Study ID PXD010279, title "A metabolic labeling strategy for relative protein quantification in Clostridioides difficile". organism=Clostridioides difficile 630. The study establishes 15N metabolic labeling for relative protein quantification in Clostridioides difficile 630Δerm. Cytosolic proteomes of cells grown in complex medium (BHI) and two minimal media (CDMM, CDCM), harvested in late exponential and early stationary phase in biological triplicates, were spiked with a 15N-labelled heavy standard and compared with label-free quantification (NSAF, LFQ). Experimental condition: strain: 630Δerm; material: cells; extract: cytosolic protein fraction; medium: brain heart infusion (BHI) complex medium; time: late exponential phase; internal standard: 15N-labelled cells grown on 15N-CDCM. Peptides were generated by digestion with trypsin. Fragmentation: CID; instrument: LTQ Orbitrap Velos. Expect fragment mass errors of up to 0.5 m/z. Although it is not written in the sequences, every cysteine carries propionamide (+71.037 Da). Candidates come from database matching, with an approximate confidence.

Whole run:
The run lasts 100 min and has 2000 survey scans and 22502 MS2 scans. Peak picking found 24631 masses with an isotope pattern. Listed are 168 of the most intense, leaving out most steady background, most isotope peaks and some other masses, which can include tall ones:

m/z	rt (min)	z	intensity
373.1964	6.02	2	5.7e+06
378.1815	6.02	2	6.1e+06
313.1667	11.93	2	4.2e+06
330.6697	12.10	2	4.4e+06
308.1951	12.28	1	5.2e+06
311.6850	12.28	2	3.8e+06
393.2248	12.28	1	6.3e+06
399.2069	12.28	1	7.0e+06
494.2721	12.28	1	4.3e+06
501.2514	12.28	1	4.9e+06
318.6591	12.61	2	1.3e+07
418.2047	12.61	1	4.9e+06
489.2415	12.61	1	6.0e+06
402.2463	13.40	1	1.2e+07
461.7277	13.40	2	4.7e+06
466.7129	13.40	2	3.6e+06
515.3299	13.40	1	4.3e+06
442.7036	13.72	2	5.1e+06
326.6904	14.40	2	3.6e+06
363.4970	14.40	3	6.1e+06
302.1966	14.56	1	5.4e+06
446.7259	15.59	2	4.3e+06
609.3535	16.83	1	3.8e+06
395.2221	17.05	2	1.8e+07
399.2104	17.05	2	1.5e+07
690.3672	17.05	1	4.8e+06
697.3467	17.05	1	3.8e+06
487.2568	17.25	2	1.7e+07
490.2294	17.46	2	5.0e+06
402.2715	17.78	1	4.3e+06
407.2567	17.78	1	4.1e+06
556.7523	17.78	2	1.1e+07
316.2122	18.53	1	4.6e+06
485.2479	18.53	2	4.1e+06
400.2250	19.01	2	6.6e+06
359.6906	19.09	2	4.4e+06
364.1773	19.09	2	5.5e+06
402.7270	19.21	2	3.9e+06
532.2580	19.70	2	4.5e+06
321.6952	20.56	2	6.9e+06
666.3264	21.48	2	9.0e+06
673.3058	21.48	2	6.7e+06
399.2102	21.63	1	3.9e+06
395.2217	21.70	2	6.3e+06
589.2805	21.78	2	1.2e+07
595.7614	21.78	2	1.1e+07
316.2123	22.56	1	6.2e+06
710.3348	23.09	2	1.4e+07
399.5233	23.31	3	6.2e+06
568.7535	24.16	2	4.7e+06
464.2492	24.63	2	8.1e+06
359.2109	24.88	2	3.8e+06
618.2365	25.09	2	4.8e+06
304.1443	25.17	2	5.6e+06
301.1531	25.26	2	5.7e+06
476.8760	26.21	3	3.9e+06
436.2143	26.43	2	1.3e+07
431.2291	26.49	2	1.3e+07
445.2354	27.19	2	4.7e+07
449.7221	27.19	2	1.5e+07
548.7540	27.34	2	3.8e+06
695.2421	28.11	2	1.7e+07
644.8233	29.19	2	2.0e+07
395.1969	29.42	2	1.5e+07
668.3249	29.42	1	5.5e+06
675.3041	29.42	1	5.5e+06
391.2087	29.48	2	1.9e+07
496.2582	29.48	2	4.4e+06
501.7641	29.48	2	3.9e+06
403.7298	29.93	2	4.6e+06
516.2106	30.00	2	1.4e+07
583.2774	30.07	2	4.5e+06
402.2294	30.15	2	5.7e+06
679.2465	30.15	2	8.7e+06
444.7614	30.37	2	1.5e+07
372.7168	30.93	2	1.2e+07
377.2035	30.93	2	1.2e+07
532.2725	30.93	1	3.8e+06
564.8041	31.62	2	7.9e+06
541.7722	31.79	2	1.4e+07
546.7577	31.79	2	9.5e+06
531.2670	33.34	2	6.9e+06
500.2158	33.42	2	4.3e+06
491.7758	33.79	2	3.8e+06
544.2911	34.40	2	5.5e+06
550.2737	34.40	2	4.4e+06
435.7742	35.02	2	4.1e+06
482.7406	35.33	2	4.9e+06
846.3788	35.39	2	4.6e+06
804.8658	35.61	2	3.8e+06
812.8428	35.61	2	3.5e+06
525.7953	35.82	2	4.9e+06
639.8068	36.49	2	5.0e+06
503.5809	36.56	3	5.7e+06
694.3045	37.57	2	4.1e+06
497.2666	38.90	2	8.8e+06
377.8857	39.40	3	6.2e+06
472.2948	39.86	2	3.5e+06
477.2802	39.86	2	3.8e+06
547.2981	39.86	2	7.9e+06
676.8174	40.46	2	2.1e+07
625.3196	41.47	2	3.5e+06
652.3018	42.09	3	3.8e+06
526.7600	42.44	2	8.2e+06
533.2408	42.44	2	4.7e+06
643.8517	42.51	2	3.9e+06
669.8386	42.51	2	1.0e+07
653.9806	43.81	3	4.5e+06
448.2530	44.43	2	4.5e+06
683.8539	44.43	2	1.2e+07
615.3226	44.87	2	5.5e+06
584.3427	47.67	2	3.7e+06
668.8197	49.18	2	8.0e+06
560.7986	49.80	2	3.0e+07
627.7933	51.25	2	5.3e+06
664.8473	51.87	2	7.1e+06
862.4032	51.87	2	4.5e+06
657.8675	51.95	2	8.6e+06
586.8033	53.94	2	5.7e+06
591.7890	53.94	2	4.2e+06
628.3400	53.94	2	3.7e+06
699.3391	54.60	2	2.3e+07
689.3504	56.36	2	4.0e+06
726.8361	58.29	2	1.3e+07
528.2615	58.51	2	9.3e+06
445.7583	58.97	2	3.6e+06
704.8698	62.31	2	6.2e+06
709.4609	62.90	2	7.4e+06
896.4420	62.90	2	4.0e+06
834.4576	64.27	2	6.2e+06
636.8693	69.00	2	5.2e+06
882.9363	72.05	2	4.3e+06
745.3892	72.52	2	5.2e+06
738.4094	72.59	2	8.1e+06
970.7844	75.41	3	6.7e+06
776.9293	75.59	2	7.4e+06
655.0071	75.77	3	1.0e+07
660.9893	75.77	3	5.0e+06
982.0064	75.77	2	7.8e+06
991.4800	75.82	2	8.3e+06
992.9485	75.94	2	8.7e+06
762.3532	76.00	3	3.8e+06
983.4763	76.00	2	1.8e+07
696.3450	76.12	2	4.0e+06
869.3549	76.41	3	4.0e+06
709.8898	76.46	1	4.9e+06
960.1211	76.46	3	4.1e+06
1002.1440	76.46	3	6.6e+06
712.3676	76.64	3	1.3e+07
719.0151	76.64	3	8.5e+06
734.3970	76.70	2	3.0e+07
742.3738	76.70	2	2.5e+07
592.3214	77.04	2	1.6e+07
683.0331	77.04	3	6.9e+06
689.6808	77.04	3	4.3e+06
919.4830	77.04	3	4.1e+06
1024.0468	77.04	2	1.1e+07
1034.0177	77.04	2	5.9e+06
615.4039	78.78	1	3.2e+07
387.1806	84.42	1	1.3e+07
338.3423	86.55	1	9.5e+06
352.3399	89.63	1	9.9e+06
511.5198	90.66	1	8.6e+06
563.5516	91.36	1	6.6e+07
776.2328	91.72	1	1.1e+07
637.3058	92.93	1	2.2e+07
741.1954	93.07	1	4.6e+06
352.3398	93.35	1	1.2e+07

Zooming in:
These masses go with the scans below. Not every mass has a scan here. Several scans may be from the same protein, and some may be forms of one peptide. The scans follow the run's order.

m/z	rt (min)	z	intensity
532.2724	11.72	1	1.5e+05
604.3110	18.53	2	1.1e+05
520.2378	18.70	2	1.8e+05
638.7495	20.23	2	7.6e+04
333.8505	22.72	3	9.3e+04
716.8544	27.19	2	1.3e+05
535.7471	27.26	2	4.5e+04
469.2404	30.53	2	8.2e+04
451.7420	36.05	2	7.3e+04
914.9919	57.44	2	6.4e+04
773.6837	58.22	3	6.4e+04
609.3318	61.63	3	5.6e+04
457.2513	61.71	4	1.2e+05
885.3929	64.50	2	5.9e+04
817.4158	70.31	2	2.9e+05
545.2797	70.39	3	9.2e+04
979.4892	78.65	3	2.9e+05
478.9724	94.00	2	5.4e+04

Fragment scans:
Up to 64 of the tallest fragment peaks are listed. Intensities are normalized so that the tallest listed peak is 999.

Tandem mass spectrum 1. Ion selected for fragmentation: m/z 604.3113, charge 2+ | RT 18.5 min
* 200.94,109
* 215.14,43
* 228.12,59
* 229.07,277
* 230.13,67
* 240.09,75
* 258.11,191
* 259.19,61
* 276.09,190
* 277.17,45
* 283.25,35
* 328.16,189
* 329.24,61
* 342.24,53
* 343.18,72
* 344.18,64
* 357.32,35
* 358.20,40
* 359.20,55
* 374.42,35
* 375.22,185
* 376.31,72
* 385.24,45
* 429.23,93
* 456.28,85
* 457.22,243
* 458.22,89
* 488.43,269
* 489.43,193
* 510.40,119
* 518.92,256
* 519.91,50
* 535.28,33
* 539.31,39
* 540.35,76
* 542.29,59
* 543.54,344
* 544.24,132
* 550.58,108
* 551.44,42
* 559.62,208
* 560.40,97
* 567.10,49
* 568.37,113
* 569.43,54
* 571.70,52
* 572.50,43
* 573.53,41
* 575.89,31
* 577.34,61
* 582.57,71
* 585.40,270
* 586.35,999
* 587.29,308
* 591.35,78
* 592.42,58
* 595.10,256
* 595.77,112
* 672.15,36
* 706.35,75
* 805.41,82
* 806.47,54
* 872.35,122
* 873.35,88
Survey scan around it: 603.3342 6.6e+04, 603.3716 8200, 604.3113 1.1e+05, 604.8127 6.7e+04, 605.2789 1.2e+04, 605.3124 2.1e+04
Ranking: unassigned

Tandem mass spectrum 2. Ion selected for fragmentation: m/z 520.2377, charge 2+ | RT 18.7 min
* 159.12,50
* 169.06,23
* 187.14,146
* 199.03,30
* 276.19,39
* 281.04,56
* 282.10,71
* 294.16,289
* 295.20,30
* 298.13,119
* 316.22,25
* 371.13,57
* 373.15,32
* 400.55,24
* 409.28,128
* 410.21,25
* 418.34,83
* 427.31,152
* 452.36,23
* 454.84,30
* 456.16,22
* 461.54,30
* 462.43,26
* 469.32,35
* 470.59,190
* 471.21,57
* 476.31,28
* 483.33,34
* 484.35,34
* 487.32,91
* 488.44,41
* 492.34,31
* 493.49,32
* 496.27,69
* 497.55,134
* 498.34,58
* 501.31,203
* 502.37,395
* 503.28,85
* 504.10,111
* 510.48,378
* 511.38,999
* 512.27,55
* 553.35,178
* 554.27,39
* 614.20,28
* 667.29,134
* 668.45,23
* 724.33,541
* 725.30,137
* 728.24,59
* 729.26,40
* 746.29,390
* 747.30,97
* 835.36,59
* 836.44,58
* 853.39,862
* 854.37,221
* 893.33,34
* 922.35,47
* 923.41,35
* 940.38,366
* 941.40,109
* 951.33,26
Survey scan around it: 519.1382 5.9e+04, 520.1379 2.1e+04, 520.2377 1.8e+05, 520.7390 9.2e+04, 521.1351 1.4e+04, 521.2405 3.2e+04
Ranking:
  VSEGNGSDFK, 99%
Source protein: PTS system, glucose-like IIBC component (CD630_30300, Q184L8)
Fragment annotation: 159.12: a2; 169.06: b2-18; 187.14: b2; 276.19: y2-18; 294.16: y2; 298.13: b3-18; 316.22: b3; 373.15: b4; 409.28: y3; 410.21: y3 M+1; 418.34: y8-18(2+); 427.31: y8(2+); 470.59: y9(2+); 487.32: b5; 496.27: y4; 511.38: precursor-18(2+); 553.35: y5; 554.27: y5 M+1; 614.20: b7-17; 667.29: y6; 668.45: y6 M+1; 724.33: y7; 725.30: y7 M+1; 728.24: b8-18; 746.29: b8; 747.30: b8 M+1; 835.36: y8-18; 853.39: y8; 854.37: y8 M+1; 893.33: b9; 922.35: y9-18; 940.38: y9; 941.40: y9 M+1

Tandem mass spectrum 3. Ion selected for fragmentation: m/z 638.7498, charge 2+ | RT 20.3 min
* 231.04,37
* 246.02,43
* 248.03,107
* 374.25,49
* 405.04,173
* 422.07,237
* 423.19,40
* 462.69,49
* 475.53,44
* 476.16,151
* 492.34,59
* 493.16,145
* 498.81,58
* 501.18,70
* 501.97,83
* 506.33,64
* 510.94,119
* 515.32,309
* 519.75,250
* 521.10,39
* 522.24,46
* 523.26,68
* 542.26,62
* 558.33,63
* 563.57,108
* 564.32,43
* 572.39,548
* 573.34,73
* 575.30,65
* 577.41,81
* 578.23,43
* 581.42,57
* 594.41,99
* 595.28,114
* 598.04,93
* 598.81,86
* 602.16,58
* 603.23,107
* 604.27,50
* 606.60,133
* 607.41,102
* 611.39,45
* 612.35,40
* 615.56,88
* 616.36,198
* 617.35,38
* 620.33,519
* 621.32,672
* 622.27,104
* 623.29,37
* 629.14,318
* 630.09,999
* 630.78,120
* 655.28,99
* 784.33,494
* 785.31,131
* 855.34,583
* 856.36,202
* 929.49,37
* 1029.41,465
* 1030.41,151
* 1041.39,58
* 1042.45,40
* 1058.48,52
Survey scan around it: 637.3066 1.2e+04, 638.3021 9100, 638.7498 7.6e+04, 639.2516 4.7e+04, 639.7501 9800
Ranking:
  AM[Oxidation]EGHLEACND, 99%
Source protein: PTS system, glucose-like IIBC component (CD630_30300, Q184L8)
Fragment annotation: 231.04: y2-17; 248.03: y2; 405.04: b4 or y3-17; 422.07: y3; 423.19: y3 M+1; 476.16: y4-17; 493.16: y4; 515.32: b9(2+); 542.26: b5; 572.39: b10(2+); 603.23: y10(2+); 630.09: precursor-18(2+); 655.28: b6; 784.33: b7; 785.31: b7 M+1; 855.34: b8; 856.36: b8 M+1; 929.49: y8; 1029.41: b9; 1030.41: b9 M+1; 1041.39: y9-17; 1042.45: y9-17 M+1; 1058.48: y9

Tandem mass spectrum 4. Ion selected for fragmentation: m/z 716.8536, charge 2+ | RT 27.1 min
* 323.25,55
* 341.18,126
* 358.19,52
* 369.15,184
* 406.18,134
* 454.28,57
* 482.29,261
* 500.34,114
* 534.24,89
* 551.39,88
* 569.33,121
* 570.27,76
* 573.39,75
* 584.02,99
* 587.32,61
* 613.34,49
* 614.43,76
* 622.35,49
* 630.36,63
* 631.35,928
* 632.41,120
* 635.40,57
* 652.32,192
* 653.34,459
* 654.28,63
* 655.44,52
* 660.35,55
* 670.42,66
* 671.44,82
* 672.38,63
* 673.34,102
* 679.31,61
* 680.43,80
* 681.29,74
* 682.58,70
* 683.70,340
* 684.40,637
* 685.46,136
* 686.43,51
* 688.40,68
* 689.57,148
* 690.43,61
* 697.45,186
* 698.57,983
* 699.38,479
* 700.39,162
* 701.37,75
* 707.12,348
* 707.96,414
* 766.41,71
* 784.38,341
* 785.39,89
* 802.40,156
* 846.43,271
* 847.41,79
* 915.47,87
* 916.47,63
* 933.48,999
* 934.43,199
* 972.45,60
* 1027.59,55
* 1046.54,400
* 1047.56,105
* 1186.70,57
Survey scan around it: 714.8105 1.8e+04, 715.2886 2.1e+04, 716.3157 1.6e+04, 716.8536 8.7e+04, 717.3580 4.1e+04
Ranking:
  EGTVLSQSPGAGSSR, 99%
Source protein: non-specific serine/threonine protein kinase (stk, Q182R7)
Fragment annotation: 369.15: b4-18; 406.18: y4; 482.29: b5-18; 500.34: b5; 534.24: y6; 569.33: b6-18; 573.39: y12(2+); 587.32: b6; 613.34: y7-18; 631.35: y7; 632.41: y7 M+1; 652.32: y14(2+); 697.45: b7-18; 707.96: precursor-18(2+); 784.38: b8-18; 802.40: b8; 846.43: y9; 847.41: y9 M+1; 915.47: y10-18; 933.48: y10; 934.43: y10 M+1; 1027.59: b11; 1046.54: y11; 1047.56: y11 M+1

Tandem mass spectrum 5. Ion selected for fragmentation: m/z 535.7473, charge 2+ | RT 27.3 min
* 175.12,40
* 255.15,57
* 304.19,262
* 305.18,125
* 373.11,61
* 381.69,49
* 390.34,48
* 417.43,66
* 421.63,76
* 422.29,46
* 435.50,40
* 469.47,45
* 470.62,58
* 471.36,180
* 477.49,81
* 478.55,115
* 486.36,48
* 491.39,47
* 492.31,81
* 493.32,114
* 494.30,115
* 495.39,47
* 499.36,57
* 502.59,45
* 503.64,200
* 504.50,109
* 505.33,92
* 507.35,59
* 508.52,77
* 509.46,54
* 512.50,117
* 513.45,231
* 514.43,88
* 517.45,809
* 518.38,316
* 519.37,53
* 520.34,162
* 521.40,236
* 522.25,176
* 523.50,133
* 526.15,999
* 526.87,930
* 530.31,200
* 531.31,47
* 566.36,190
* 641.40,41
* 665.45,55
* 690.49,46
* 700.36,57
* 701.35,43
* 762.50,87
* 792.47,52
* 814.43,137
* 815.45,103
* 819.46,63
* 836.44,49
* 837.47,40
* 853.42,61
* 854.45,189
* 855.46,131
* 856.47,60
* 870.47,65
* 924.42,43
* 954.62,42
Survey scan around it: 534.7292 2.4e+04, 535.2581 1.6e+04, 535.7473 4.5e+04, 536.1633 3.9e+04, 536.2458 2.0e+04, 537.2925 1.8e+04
Ranking: no confident match

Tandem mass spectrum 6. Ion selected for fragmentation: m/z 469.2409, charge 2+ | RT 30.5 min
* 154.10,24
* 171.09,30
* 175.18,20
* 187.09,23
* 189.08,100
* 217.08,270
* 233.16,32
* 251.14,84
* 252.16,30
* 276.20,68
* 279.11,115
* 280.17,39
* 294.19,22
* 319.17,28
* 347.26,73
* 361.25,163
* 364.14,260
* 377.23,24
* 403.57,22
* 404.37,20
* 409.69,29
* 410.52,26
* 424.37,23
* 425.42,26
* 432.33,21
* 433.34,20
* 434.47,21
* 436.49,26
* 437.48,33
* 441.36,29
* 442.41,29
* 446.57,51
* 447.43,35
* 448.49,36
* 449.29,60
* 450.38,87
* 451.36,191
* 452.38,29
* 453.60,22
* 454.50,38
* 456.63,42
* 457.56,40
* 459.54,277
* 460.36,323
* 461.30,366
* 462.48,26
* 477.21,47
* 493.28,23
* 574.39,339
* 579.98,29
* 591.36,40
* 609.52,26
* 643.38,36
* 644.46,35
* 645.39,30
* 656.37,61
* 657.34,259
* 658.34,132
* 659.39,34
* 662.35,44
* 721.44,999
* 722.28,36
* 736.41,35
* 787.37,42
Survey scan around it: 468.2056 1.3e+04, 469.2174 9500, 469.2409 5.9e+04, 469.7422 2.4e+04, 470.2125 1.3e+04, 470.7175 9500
Ranking:
  SEFINATR, 99%
Source protein: Large ribosomal subunit assembly factor BipA (bipA, Q185Q6)
Fragment annotation: 175.18: y1; 189.08: a2; 217.08: b2; 276.20: y2; 347.26: y3; 361.25: y6(2+); 364.14: b3; 449.29: a4; 460.36: precursor-18(2+); 461.30: y4; 462.48: y4 M+1; 477.21: b4; 574.39: y5; 591.36: b5; 662.35: b6; 721.44: y6; 722.28: y6 M+1

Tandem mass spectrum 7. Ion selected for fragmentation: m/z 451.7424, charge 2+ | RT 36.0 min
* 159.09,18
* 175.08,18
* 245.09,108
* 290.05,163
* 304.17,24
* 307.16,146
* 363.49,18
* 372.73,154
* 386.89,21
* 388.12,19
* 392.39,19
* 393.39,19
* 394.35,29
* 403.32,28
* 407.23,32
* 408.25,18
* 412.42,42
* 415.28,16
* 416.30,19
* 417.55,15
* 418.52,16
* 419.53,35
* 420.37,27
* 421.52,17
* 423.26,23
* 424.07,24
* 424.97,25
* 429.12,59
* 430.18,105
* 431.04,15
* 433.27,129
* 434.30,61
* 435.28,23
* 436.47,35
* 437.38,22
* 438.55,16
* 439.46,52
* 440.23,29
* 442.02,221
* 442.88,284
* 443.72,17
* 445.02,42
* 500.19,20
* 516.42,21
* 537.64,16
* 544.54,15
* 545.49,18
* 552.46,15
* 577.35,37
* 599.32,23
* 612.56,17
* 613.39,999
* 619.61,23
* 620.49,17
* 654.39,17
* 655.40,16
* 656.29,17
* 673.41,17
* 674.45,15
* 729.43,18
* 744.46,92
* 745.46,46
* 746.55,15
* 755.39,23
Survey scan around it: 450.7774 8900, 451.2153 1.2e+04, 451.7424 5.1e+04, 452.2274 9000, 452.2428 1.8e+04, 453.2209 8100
Ranking:
  TGMPLVER, 99%
Source protein: Ion-translocating oxidoreductase complex subunit C (rnfC, Q18AZ5)
Fragment annotation: 290.05: b3; 304.17: y2; 307.16: y5(2+); 372.73: y6(2+); 403.32: y3; 442.88: precursor-18(2+); 500.19: b5; 516.42: y4; 599.32: b6; 613.39: y5; 744.46: y6; 745.46: y6 M+1

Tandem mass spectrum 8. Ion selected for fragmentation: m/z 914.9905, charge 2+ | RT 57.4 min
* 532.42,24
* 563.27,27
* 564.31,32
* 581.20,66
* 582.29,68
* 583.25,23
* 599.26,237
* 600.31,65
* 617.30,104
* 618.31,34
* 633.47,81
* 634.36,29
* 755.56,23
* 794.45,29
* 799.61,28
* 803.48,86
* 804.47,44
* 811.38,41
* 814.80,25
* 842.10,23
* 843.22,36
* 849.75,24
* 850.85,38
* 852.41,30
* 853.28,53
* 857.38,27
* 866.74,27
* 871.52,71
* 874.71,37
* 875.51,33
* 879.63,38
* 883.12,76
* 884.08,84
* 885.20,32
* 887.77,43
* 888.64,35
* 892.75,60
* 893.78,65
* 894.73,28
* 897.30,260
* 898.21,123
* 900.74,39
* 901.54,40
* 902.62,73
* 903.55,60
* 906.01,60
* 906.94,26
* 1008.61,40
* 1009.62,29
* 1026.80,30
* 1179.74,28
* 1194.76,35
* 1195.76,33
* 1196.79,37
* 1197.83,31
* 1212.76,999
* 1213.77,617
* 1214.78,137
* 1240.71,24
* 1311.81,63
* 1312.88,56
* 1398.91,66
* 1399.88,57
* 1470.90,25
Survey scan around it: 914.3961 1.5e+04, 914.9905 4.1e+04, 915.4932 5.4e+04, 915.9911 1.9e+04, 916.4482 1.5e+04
Ranking:
  GSSQASVPNVVGLTLSNAK, 99%
Source protein: non-specific serine/threonine protein kinase (stk, Q182R7)
Fragment annotation: 532.42: y5; 599.26: b7-18; 617.30: b7; 618.31: b7 M+1; 633.47: y6; 634.36: y6 M+1; 803.48: y8; 804.47: y8 M+1; 811.38: b9-17; 902.62: y9; 1008.61: b11-18; 1179.74: b13-17; 1194.76: y12-18; 1196.79: b13; 1197.83: b13 M+1; 1212.76: y12; 1213.77: y12 M+1; 1311.81: y13; 1312.88: y13 M+1; 1398.91: y14; 1399.88: y14 M+1

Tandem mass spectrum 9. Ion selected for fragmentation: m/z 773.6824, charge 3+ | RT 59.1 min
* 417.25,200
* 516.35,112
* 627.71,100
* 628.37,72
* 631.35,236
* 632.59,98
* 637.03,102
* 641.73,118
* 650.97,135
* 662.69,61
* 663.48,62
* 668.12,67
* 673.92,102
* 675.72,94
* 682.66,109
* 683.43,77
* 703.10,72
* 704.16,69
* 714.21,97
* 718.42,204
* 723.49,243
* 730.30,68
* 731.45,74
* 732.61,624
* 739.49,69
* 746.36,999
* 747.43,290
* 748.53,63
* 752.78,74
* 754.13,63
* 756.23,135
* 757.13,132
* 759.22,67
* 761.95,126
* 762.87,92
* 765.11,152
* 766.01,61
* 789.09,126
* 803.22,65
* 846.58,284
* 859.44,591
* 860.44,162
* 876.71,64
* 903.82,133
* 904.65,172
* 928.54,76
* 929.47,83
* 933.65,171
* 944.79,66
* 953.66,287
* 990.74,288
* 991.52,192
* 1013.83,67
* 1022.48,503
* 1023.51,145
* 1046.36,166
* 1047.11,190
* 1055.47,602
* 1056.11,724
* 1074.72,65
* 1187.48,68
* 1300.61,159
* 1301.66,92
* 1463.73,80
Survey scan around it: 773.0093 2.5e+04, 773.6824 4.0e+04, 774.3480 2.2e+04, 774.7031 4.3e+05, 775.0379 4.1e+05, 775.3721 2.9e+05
Ranking: no peptide assigned

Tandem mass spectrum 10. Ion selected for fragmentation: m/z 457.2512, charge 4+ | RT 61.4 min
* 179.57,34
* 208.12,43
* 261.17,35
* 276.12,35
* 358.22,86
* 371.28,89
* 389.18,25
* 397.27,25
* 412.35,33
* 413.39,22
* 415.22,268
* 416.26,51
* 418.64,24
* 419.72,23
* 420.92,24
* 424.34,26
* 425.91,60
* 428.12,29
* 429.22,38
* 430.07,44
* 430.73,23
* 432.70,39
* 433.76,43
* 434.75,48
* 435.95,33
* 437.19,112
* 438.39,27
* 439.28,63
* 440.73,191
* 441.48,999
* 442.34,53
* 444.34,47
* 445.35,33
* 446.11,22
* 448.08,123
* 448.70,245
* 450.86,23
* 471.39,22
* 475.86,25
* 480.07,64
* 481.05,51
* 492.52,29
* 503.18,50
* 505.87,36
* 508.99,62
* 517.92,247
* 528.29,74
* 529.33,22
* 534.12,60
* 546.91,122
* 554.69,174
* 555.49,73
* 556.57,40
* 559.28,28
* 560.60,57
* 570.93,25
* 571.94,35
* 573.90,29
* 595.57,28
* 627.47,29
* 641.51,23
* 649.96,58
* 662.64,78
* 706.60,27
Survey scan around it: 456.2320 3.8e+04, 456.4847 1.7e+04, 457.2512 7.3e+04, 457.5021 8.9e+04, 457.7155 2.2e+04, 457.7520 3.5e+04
Ranking:
  M[Oxidation]QINPDKIKDVIGPGGK, 99%
Source protein: Polyribonucleotide nucleotidyltransferase (pnp, Q18BI4)
Fragment annotation: 261.17: y3; 276.12: b2; 358.22: y4; 371.28: y11(3+) or b3-18; 389.18: b3; 415.22: y5; 416.26: y5 M+1; 503.18: b4; 517.92: y15(3+); 528.29: y6; 529.33: y6 M+1; 627.47: y7

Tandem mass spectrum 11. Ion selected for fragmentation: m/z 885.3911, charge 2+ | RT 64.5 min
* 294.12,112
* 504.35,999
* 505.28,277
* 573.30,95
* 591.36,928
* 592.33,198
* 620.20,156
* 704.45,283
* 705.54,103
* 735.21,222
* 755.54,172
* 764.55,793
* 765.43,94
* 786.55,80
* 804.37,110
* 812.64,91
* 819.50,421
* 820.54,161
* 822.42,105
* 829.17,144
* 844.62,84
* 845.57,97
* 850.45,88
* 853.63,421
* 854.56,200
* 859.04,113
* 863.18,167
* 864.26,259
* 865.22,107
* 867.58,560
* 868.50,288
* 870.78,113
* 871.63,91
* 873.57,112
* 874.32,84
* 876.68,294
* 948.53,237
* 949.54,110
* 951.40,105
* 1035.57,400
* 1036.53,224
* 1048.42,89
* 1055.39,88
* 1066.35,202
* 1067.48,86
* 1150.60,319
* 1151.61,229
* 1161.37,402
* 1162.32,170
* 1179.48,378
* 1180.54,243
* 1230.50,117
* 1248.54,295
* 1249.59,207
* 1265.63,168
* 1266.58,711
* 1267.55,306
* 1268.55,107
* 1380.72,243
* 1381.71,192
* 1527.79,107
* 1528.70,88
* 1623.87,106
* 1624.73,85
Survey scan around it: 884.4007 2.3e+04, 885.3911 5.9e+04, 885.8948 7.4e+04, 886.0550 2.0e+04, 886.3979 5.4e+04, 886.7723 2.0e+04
Ranking:
  LEM[Oxidation]DDDSEDLSPLFK, 99%
Source protein: Large ribosomal subunit assembly factor BipA (bipA, Q185Q6)
Fragment annotation: 294.12: y2; 504.35: y4; 573.30: y5-18; 591.36: y5; 592.33: y5 M+1; 620.20: b5; 704.45: y6; 705.54: y6 M+1; 735.21: b6; 755.54: y13-18(2+); 764.55: y13(2+); 804.37: b7-18; 819.50: y7; 820.54: y7 M+1; 822.42: b7; 829.17: y14(2+); 876.68: precursor-18(2+); 948.53: y8; 949.54: y8 M+1; 951.40: b8; 1035.57: y9; 1036.53: y9 M+1; 1048.42: b9-18; 1066.35: b9; 1067.48: b9 M+1; 1150.60: y10; 1151.61: y10 M+1; 1161.37: b10-18; 1162.32: b10-18 M+1; 1179.48: b10; 1180.54: b10 M+1; 1248.54: b11-18 or y11-17; 1265.63: y11; 1266.58: b11; 1267.55: b11 M+1; 1380.72: y12; 1381.71: y12 M+1; 1527.79: y13; 1528.70: y13 M+1

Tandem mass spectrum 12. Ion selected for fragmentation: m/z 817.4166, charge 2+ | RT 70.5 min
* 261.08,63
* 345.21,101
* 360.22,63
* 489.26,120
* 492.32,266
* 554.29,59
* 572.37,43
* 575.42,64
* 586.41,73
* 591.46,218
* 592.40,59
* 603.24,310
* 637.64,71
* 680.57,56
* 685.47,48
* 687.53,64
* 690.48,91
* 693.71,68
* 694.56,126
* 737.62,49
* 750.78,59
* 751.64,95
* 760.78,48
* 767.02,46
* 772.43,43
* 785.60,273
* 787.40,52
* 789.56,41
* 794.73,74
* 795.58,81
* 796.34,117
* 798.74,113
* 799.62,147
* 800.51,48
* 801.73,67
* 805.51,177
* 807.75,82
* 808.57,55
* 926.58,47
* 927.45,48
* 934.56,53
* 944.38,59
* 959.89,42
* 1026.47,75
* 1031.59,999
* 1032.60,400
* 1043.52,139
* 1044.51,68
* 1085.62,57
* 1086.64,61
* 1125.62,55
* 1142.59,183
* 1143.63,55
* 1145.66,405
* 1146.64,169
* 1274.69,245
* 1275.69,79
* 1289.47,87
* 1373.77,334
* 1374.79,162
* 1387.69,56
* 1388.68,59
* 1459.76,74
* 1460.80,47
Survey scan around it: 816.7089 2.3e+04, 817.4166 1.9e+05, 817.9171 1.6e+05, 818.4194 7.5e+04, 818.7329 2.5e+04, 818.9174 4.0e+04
Ranking:
  LM[Oxidation]VENPEDVVFGLR, 99%
Source protein: Ion-translocating oxidoreductase complex subunit C (rnfC, Q18AZ5)
Fragment annotation: 261.08: b2; 345.21: y3; 360.22: b3; 489.26: b4; 492.32: y4; 575.42: a5; 586.41: b5-17; 591.46: y5; 592.40: y5 M+1; 603.24: b5; 687.53: y12(2+); 690.48: y6; 787.40: y7-18; 805.51: y7; 926.58: b8-18; 927.45: b8-17; 934.56: y8; 944.38: b8; 1026.47: b9-17; 1031.59: y9; 1032.60: y9 M+1; 1043.52: b9; 1044.51: b9 M+1; 1125.62: b10-17; 1142.59: b10; 1143.63: b10 M+1; 1145.66: y10; 1146.64: y10 M+1; 1274.69: y11; 1275.69: y11 M+1; 1373.77: y12; 1374.79: y12 M+1; 1459.76: b13; 1460.80: b13 M+1

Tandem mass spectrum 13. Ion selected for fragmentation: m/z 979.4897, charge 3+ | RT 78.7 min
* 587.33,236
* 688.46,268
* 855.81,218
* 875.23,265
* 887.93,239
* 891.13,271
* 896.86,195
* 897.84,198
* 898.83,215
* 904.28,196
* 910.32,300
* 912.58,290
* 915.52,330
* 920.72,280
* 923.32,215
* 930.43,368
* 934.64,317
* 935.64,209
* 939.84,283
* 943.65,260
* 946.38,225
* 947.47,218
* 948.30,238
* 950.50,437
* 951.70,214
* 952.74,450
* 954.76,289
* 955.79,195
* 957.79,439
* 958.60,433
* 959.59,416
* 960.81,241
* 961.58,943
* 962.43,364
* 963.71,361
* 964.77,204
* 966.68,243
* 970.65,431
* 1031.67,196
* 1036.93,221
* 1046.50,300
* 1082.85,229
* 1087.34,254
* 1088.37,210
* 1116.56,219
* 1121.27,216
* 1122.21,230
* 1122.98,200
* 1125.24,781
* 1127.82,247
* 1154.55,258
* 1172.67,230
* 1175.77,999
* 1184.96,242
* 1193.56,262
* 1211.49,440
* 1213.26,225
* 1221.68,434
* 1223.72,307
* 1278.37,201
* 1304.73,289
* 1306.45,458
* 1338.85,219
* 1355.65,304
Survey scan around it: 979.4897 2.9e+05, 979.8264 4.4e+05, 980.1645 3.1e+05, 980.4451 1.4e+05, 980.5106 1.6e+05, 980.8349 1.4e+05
Ranking:
  IFTLEEALEFIEDDELVEITPDSIR, 75%
Source protein: Large ribosomal subunit assembly factor BipA (bipA, Q185Q6), if the peptide is right
Fragment annotation: 587.33: y5; 688.46: y6; 897.84: b15(2+); 930.43: y8; 954.76: b16(2+); 1046.50: b9; 1125.24: b19(2+); 1175.77: b20(2+); 1193.56: b10; 1306.45: b11; 1338.85: y23(2+)

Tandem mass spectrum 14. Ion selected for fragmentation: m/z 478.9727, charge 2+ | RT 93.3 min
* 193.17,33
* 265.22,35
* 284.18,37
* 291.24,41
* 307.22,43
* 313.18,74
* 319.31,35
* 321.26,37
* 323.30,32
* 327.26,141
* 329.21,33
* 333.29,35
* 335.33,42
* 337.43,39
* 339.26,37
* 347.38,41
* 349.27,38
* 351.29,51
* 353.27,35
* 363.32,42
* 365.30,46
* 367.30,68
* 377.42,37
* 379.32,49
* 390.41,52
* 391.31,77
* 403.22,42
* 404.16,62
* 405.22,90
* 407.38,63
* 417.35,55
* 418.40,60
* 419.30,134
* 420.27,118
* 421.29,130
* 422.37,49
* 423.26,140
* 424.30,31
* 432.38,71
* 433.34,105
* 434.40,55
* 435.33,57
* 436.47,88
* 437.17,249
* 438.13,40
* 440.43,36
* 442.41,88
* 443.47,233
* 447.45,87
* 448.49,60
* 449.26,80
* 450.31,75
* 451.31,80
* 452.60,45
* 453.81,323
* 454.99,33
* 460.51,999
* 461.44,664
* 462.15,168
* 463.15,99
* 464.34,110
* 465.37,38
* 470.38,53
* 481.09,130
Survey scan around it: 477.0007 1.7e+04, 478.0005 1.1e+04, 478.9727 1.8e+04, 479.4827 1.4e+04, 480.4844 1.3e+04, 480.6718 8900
Ranking: unidentified

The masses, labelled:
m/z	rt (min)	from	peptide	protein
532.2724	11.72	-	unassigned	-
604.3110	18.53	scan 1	unassigned	-
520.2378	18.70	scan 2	VSEGNGSDFK	PTS system, glucose-like IIBC component (Q184L8)
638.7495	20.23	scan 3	AM[Oxidation]EGHLEACND	PTS system, glucose-like IIBC component (Q184L8)
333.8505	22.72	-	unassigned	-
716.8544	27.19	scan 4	EGTVLSQSPGAGSSR	stk
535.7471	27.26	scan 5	unassigned	-
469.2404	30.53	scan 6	SEFINATR	bipA
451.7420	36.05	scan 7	TGMPLVER	rnfC
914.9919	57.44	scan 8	GSSQASVPNVVGLTLSNAK	stk
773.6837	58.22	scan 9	unassigned	-
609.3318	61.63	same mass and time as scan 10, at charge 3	M[Oxidation]QINPDKIKDVIGPGGK	pnp
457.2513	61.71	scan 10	M[Oxidation]QINPDKIKDVIGPGGK	pnp
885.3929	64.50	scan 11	LEM[Oxidation]DDDSEDLSPLFK	bipA
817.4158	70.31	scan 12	LM[Oxidation]VENPEDVVFGLR	rnfC
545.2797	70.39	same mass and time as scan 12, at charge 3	LM[Oxidation]VENPEDVVFGLR	rnfC
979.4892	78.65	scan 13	IFTLEEALEFIEDDELVEITPDSIR (uncertain)	bipA, if the peptide is right
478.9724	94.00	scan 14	unassigned	-

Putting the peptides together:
- Scans 2 and 3: 2 peptides of PTS system, glucose-like IIBC component (CD630_30300, Q184L8). These scans cover residues 427-436 and 515-525 of its 525 residues.
- Scans 4 and 8: 2 peptides of non-specific serine/threonine protein kinase (stk, Q182R7). These scans cover residues 472-490 and 513-527 of its 669 residues.
- Scans 6 and 11: 2 peptides of Large ribosomal subunit assembly factor BipA (bipA, Q185Q6). These scans cover residues 176-190 and 454-461 of its 607 residues. Scan 13 may belong here too.
- Scans 7 and 12: 2 peptides of Ion-translocating oxidoreductase complex subunit C (rnfC, Q18AZ5). These scans cover residues 175-188 and 278-285 of its 445 residues.